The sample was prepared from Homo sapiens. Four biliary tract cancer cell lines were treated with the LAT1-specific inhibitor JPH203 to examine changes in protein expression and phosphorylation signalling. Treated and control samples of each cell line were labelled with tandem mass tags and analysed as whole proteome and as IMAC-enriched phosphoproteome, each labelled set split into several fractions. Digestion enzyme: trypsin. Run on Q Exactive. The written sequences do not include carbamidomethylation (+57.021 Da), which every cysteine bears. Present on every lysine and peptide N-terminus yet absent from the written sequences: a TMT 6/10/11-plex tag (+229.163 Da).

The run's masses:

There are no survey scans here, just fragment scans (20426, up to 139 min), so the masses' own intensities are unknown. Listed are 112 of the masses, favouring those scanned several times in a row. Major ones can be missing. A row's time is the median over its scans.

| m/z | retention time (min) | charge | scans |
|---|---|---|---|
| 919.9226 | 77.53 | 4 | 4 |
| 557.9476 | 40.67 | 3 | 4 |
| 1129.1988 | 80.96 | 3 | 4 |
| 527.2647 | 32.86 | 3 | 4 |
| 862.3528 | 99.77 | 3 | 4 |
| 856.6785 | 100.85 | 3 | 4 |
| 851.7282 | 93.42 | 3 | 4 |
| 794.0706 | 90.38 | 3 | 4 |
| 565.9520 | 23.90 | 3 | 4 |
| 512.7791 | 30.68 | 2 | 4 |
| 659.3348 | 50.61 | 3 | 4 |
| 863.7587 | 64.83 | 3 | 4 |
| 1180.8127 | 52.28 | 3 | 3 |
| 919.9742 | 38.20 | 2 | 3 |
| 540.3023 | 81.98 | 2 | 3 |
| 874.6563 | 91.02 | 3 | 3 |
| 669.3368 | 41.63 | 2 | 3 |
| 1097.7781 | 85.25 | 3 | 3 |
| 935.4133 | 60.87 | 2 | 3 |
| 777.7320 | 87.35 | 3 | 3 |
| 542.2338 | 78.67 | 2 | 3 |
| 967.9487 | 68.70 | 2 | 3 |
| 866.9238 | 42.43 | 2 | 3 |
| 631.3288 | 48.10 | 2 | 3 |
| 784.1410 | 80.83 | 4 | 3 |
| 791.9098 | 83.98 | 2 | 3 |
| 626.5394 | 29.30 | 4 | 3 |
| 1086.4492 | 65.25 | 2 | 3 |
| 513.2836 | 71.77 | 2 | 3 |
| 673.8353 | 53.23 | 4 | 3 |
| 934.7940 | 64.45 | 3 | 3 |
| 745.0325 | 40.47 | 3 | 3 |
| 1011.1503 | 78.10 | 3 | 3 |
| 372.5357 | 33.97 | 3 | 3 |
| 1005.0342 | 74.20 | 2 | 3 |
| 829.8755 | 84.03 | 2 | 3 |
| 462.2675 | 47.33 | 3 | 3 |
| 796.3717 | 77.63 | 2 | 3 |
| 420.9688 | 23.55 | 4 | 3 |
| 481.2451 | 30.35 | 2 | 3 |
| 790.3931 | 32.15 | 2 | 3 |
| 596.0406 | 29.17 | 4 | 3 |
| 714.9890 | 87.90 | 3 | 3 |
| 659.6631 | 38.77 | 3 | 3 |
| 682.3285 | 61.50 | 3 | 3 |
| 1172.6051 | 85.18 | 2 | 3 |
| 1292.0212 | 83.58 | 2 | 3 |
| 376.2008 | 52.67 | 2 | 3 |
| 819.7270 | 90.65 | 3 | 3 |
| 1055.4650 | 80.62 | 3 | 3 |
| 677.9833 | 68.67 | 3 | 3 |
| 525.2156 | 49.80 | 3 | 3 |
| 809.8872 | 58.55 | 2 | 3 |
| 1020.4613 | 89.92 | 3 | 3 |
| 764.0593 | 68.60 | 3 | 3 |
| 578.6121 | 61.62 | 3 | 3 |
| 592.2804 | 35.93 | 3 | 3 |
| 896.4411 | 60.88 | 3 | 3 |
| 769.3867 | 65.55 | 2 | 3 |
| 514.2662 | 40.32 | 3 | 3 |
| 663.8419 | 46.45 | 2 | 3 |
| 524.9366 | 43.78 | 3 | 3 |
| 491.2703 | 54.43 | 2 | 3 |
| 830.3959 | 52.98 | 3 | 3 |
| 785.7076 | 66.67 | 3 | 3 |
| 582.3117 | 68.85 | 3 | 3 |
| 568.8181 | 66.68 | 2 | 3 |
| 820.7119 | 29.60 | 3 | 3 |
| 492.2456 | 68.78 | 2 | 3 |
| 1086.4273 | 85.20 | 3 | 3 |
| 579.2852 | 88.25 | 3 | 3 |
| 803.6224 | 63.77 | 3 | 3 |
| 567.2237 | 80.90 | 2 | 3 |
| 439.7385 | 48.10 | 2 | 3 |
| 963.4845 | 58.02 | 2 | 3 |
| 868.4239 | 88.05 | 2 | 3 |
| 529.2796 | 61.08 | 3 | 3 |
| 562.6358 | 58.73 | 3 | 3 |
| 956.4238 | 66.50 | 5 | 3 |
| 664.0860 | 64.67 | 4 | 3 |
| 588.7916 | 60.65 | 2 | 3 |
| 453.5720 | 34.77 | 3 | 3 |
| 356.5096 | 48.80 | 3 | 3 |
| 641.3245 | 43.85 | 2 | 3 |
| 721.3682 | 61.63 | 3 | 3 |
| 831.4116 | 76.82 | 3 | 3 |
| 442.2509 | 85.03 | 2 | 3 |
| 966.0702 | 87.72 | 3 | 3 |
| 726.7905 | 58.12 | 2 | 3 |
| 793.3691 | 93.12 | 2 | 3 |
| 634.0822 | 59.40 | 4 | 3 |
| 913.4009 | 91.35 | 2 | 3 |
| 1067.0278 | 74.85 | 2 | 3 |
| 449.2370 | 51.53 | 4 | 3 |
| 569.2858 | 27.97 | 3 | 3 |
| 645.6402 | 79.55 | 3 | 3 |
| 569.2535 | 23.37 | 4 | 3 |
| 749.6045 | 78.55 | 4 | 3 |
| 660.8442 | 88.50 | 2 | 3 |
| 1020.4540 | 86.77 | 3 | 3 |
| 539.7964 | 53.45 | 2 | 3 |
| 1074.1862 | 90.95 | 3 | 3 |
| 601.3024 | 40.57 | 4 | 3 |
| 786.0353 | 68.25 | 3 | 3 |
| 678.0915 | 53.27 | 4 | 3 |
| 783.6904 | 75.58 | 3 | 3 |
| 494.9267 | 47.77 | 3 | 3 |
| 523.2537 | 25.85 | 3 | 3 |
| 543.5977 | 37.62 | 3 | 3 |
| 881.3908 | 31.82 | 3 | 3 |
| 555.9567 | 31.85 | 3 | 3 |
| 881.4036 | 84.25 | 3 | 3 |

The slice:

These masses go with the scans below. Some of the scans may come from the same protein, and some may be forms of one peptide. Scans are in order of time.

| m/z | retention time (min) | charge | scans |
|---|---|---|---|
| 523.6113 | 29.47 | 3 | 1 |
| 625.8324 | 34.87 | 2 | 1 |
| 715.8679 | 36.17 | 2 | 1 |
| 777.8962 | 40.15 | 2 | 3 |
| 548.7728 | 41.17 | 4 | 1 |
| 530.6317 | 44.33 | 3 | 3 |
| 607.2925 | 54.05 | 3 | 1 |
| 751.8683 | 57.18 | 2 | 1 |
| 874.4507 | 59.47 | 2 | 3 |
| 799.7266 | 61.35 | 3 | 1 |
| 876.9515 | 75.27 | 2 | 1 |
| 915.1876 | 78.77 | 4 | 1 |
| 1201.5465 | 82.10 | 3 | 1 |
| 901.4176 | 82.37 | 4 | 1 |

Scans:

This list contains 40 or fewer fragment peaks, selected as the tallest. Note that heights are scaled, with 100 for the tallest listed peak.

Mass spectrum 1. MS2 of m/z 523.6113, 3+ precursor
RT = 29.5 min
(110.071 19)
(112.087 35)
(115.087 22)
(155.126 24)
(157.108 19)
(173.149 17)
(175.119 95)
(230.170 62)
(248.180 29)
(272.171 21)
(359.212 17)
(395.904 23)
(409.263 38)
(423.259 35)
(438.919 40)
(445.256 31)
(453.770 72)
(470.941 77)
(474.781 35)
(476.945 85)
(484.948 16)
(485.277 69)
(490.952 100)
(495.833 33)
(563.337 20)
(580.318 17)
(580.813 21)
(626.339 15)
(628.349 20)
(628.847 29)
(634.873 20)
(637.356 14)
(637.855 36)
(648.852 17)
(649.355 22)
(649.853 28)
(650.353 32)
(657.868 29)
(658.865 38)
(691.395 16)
Interpretation: EKEPS(ph)RER, probability 90%
What each peak is: 112.087 = imm. R-NH3 | 157.108 = y1-H2O | 175.119 = y1 | 230.170 = whole tag | 359.212 = b1 | 423.259 = b3^2 | 490.952 = prec-H3PO4^3 | 626.339 = y5-H3PO4

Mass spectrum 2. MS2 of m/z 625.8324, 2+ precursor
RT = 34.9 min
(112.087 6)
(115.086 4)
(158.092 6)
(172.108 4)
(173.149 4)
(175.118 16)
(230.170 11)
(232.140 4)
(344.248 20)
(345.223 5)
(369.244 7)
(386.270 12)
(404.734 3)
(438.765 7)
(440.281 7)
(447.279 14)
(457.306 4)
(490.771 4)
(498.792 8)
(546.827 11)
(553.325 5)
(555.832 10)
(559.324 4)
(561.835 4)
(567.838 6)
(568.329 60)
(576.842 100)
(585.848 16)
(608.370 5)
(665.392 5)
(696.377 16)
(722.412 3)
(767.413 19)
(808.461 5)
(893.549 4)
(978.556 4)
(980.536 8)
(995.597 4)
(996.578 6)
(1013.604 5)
Interpretation: RAPAGGS(ph)LGR, probability 99%
What each peak is: 112.087 = imm. R-NH3 | 158.092 = y1-NH3 | 175.118 = y1 | 230.170 = whole tag | 232.140 = y2 | 345.223 = y3 | 386.270 = b1 | 404.734 = b7-H3PO4^2 | 440.281 = b2-NH3 | 457.306 = b2 | 576.842 = prec-H3PO4^2 | 608.370 = b4-NH3 | 665.392 = b5-NH3 | 696.377 = y8-H3PO4 | 722.412 = b6-NH3 | 767.413 = y9-H3PO4 | 808.461 = b7-H3PO4

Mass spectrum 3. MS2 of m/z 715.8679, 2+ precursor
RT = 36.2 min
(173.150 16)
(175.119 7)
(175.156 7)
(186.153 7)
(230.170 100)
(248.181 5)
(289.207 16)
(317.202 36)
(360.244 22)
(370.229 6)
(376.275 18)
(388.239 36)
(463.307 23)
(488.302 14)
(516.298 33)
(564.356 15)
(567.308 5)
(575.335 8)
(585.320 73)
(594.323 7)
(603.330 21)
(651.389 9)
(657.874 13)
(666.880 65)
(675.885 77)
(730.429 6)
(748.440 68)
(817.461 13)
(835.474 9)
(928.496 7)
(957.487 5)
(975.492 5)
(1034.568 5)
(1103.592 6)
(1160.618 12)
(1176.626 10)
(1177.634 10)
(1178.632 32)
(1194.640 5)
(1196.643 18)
Interpretation: SAQS(ph)PSTSK, probability 98%
What each peak is: 230.170 = whole tag | 289.207 = a1 | 317.202 = b1 | 360.244 = a2 | 370.229 = b2-H2O | 376.275 = y1 | 388.239 = b2 | 463.307 = y2 | 488.302 = a3 | 516.298 = b3 | 564.356 = y3 | 585.320 = b4-H3PO4 | 651.389 = y4 | 666.880 = prec-H3PO4^2 | 730.429 = y5-H2O | 748.440 = y5 | 817.461 = y6-H3PO4 | 957.487 = b8-H3PO4

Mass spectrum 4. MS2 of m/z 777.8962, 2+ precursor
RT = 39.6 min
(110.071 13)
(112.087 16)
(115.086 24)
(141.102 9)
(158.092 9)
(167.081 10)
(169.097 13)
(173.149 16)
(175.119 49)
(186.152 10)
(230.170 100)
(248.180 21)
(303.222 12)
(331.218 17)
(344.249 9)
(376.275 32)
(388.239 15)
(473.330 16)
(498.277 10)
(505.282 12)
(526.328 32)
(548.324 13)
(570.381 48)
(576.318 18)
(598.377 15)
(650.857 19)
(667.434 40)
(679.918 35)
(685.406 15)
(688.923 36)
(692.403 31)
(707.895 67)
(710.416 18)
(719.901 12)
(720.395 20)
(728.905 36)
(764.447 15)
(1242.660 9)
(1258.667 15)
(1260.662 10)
Interpretation: TGPLSTSS(ph)PSRR, probability 45%; or TGPLSTS(ph)SPSRR, probability 25%; or TGPLST(ph)SSPSRR, probability 15%
What each peak is, assuming the first: 112.087 = imm. R-NH3 | 158.092 = y1-NH3 | 175.119 = y1 | 230.170 = whole tag | 303.222 = a1 | 331.218 = b1 | 388.239 = b2 | 498.277 = y4-NH3 | 570.381 = a4 | 598.377 = b4 | 685.406 = b5 | 728.905 = prec-H3PO4^2

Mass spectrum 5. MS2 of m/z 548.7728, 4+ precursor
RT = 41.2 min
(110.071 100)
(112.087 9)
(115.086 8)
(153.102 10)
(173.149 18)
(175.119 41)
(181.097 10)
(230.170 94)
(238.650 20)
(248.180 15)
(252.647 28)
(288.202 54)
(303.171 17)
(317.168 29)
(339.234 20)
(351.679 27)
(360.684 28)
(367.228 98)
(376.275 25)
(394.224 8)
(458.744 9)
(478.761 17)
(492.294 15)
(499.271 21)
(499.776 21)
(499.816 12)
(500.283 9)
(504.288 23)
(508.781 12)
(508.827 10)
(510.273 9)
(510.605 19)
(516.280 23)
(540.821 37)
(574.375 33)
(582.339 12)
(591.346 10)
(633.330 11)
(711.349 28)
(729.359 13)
Interpretation: HHES(ph)ITPPSRS(ph)PTK, probability 50%; or HHESIT(ph)PPSRS(ph)PTK, probability 25%; or HHES(ph)ITPPS(ph)RSPTK, probability 15%; or HHESIT(ph)PPS(ph)RSPTK, probability 5%
What each peak is, assuming the first: 110.071 = imm. H | 112.087 = imm. R-NH3 | 230.170 = whole tag | 252.647 = b2^2 | 317.168 = b3^2 | 339.234 = a1 | 351.679 = b4-H3PO4^2 | 367.228 = b1 | 376.275 = y1 | 458.744 = b6-H3PO4^2 | 492.294 = y7-H3PO4^2 | 504.288 = b2 | 540.821 = y8-H3PO4^2 | 574.375 = y3 | 591.346 = y9-H3PO4^2 | 633.330 = b3

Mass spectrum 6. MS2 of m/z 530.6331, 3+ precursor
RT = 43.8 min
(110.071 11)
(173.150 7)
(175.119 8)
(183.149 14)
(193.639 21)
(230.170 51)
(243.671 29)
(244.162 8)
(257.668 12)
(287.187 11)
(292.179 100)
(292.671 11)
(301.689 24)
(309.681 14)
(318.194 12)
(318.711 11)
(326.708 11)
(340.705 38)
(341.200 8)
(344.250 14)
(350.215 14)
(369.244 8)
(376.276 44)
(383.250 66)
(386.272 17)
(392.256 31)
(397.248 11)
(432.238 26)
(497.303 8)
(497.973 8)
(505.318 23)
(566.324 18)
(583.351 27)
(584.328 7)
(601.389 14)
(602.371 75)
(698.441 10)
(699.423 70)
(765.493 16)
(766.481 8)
Interpretation: none found

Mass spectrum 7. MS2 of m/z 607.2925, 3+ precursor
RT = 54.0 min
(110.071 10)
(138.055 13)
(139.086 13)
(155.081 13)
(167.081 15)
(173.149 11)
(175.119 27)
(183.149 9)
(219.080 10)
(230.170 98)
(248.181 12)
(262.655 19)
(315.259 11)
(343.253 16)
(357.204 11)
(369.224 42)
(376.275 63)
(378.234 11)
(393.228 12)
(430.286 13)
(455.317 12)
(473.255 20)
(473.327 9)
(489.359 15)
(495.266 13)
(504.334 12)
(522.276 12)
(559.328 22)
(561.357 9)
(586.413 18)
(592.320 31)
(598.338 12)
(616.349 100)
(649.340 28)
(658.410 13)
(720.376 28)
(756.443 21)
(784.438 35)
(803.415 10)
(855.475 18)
Interpretation: LSEGPAAM(ox)AGPGS(ph)PPR, probability 99%
What each peak is: 155.081 = int. GP | 175.119 = y1 | 219.080 = int. AM(ox) | 230.170 = whole tag | 315.259 = a1 | 343.253 = b1 | 369.224 = y3 | 430.286 = b2 | 495.266 = y5-H3PO4 | 559.328 = b3 | 592.320 = y6-H3PO4 | 598.338 = b4-H2O | 616.349 = b4 | 649.340 = y7-H3PO4 | 720.376 = y8-H3PO4 | 756.443 = a6 | 784.438 = b6 | 855.475 = b7

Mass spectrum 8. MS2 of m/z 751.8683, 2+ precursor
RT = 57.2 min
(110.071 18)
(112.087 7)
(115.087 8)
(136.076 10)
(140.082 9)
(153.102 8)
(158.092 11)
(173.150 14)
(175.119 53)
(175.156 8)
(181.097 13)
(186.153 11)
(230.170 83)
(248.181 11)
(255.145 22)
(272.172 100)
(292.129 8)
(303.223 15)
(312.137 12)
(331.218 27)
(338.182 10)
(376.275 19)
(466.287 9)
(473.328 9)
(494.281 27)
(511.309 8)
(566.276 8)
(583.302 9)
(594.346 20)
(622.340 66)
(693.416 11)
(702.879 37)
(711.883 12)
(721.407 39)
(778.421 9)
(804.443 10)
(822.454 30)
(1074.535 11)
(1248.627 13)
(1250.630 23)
Interpretation: TYQVTPMT(ph)PR, probability 99%
What each peak is: 112.087 = imm. R-NH3 | 136.076 = imm. Y | 158.092 = y1-NH3 | 175.119 = y1 | 230.170 = whole tag | 255.145 = y2-NH3 | 272.172 = y2 | 292.129 = int. YQ | 303.223 = a1 | 331.218 = b1 | 466.287 = a2 | 494.281 = b2 | 583.302 = y5-H3PO4 | 594.346 = a3 | 622.340 = b3 | 693.416 = a4 | 702.879 = prec-H3PO4^2 | 721.407 = b4 | 804.443 = b5-H2O | 822.454 = b5 | 1074.535 = y9-H3PO4

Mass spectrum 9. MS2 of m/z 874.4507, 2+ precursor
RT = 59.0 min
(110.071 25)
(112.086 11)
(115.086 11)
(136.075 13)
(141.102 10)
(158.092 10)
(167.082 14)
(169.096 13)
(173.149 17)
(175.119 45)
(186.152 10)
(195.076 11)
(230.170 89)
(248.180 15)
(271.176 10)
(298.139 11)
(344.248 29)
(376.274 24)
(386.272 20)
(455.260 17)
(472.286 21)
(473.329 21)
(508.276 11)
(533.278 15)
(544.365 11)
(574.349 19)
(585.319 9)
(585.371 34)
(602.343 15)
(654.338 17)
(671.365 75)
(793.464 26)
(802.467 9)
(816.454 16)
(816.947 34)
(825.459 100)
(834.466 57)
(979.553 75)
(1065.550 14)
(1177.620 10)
Interpretation: RSES(ph)PPAELPSLR, probability 99%
What each peak is: 112.086 = imm. R-NH3 | 141.102 = int. PA-CO | 158.092 = y1-NH3 | 169.096 = int. PA | 175.119 = y1 | 230.170 = whole tag | 271.176 = y2-NH3 | 298.139 = int. PAE | 386.272 = b1 | 455.260 = y4-NH3 | 472.286 = y4 | 508.276 = int. PPAEL | 533.278 = b8-H3PO4^2 | 574.349 = a3 | 585.319 = b3-NH3 | 585.371 = y5 | 602.343 = b3 | 671.365 = b4-H3PO4 | 825.459 = prec-H3PO4^2 | 979.553 = y9 | 1065.550 = b8-H3PO4 | 1177.620 = y11-H3PO4

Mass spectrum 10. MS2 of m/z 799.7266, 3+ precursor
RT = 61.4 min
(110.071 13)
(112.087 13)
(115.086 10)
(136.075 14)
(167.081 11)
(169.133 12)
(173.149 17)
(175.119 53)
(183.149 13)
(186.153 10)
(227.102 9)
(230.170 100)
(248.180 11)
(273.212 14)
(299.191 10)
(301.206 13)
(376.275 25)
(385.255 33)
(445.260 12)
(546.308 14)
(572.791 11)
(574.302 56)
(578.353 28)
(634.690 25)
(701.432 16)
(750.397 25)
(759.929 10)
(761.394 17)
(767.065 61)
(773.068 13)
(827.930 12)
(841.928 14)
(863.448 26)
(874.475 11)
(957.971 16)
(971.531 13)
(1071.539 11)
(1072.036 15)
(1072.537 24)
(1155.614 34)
Interpretation: AGSEPETSRPSPLGSYS(ph)PIR, probability 95%
What each peak is: 112.087 = imm. R-NH3 | 136.075 = imm. Y | 175.119 = y1 | 227.102 = int. EP | 230.170 = whole tag | 273.212 = a1 | 301.206 = b1 | 385.255 = y3 | 445.260 = b3 | 546.308 = a4 | 572.791 = b9^2 | 574.302 = b4 | 750.397 = y14-H3PO4^2 | 761.394 = y7-H3PO4 | 767.065 = prec-H3PO4^3 | 841.928 = b15^2 | 863.448 = y16-H3PO4^2 | 874.475 = y8-H3PO4 | 957.971 = b17-H3PO4^2 | 971.531 = y9-H3PO4 | 1155.614 = y11-H3PO4

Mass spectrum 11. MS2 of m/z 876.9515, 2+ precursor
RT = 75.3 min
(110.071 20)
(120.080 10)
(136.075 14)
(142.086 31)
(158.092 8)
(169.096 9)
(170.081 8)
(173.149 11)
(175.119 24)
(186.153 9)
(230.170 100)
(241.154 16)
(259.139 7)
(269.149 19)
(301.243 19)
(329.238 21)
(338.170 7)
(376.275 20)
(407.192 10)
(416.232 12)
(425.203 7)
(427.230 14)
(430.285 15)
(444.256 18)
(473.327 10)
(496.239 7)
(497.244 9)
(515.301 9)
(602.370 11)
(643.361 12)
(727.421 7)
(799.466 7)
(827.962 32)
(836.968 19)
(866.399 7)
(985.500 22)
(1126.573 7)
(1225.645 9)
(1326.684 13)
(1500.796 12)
Interpretation: VTVS(ph)EEEILPATR, probability 99%
What each peak is: 158.092 = y1-NH3 | 175.119 = y1 | 230.170 = whole tag | 259.139 = y2-NH3 | 301.243 = a1 | 329.238 = b1 | 427.230 = y4-NH3 | 430.285 = b2 | 444.256 = y4 | 727.421 = b5-H3PO4 | 799.466 = y7 | 827.962 = prec-H3PO4^2 | 985.500 = b7-H3PO4 | 1126.573 = y10-H3PO4 | 1225.645 = y11-H3PO4 | 1326.684 = y12-H3PO4

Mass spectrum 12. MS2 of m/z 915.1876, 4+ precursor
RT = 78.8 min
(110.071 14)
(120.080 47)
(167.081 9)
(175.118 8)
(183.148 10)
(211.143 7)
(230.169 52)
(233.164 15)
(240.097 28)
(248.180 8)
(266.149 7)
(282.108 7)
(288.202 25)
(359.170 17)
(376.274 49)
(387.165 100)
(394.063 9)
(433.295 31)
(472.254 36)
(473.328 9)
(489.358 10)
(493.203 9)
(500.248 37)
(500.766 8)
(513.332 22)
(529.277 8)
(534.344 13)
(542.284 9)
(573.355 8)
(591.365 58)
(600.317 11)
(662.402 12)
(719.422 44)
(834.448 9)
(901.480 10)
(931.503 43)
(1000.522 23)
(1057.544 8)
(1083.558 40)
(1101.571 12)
Interpretation: TEAS(ph)PESMLSPSHGSNPIEDPLEAETQHK with an M+1 precursor, probability 35%
What each peak is: 110.071 = imm. H | 230.169 = whole tag | 376.274 = y1 | 513.332 = y2 | 600.317 = b4-H3PO4

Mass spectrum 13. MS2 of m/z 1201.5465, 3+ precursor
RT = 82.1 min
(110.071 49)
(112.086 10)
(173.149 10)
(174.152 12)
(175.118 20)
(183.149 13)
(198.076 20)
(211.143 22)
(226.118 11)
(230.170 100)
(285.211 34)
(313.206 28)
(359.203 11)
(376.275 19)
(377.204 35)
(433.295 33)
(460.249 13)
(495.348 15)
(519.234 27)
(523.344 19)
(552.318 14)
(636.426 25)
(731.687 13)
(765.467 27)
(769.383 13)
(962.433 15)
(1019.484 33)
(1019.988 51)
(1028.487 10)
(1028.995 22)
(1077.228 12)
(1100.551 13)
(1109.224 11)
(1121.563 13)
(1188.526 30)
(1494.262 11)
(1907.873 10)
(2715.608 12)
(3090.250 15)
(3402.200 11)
Interpretation: M(ox)PLLELGGETT(ph)PPLSTERS(ph)PEAVGSECPSR, probability 35%; or M(ox)PLLELGGET(ph)TPPLSTERS(ph)PEAVGSECPSR, probability 5%; or M(ox)PLLELGGET(ph)T(ph)PPLSTERSPEAVGSECPSR, probability 5%; or M(ox)PLLELGGETT(ph)PPLS(ph)TERSPEAVGSECPSR, probability 5%
What each peak is, assuming the first: 112.086 = imm. R-NH3 | 175.118 = y1 | 230.170 = whole tag | 359.203 = y3 | 377.204 = b1 | 519.234 = y4 | 523.344 = b3-CH4SO | 636.426 = b4-CH4SO | 765.467 = b5-CH4SO | 962.433 = y9 | 1019.484 = y19-H3PO4^2 | 1019.988 = y19-H3PO4^2 M+1 | 1188.526 = y11

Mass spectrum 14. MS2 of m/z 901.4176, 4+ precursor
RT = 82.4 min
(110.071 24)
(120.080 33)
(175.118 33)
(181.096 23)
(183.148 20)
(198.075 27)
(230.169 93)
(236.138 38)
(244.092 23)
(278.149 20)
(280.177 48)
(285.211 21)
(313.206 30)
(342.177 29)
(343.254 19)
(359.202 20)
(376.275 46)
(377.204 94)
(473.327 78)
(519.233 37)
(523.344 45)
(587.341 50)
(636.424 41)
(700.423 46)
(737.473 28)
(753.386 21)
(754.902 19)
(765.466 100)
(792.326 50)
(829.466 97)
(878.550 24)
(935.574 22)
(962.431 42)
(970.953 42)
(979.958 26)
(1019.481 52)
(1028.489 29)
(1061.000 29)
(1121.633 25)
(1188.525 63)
Interpretation: M(ox)PLLELGGETT(ph)PPLSTERS(ph)PEAVGSECPSR, probability 55%; or M(ox)PLLELGGET(ph)TPPLSTERS(ph)PEAVGSECPSR, probability 15%; or M(ox)PLLELGGETT(ph)PPLS(ph)TERSPEAVGSECPSR, probability 5%; or M(ox)PLLELGGET(ph)T(ph)PPLSTERSPEAVGSECPSR, probability 5%
What each peak is, assuming the first: 175.118 = y1 | 230.169 = whole tag | 244.092 = int. GGE | 342.177 = y3-NH3 | 359.202 = y3 | 377.204 = b1 | 519.233 = y4 | 523.344 = b3-CH4SO | 587.341 = b3 | 636.424 = b4-CH4SO | 700.423 = b4 | 765.466 = b5-CH4SO | 792.326 = y7 | 829.466 = b5 | 878.550 = b6-CH4SO | 935.574 = b7-CH4SO | 962.431 = y9 | 970.953 = y18-H3PO4^2 | 1019.481 = y19-H3PO4^2 | 1121.633 = b9-CH4SO | 1188.525 = y11

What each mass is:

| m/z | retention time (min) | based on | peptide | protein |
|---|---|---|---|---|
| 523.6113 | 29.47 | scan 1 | EKEPS(ph)RER | THOC2 |
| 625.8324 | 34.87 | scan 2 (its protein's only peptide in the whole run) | RAPAGGS(ph)LGR | LSG1 (rests on one peptide) |
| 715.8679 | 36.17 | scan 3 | SAQS(ph)PSTSK | TRIP12 |
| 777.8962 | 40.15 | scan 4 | TGPLSTSS(ph)PSRR (site uncertain) | SLX4 |
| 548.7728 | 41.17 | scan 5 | HHES(ph)ITPPSRS(ph)PTK (site uncertain) | SLX4 |
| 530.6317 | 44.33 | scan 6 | unlabelled | - |
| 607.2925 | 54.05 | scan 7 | LSEGPAAM(ox)AGPGS(ph)PPR | RUSC2 |
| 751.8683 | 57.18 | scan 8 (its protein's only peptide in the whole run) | TYQVTPMT(ph)PR | DLGAP5 (rests on one peptide) |
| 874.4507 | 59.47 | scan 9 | RSES(ph)PPAELPSLR | TRIP12 |
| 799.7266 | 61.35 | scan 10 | AGSEPETSRPSPLGSYS(ph)PIR | RUSC2 |
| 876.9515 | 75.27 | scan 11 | VTVS(ph)EEEILPATR | CRYBG1 |
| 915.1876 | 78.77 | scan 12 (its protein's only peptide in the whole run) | TEAS(ph)PESMLSPSHGSNPIEDPLEAETQHK with an M+1 precursor (only a guess) | BRD8 (or a close relative), if the peptide is right (rests on one peptide) |
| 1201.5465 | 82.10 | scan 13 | M(ox)PLLELGGETT(ph)PPLSTERS(ph)PEAVGSECPSR (only a guess) | CRYBG1, if the peptide is right |
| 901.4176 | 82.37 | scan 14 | M(ox)PLLELGGETT(ph)PPLSTERS(ph)PEAVGSECPSR (uncertain) | CRYBG1, if the peptide is right |

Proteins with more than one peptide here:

- Scans 3 and 9: 2 peptides of E3 ubiquitin-protein ligase TRIP12 (TRIP12, Q14669). These scans cover residues 124-132 and 309-321 of its 1992 residues.
- Scans 4 and 5: 2 peptides of Structure-specific endonuclease subunit SLX4 (SLX4, Q8IY92). These scans cover residues 1446-1457 and 1671-1684 of its 1834 residues.
- Scans 7 and 10: 2 peptides of AP-4 complex accessory subunit RUSC2 (RUSC2, Q8N2Y8). These scans cover residues 524-539 and 765-784 of its 1516 residues.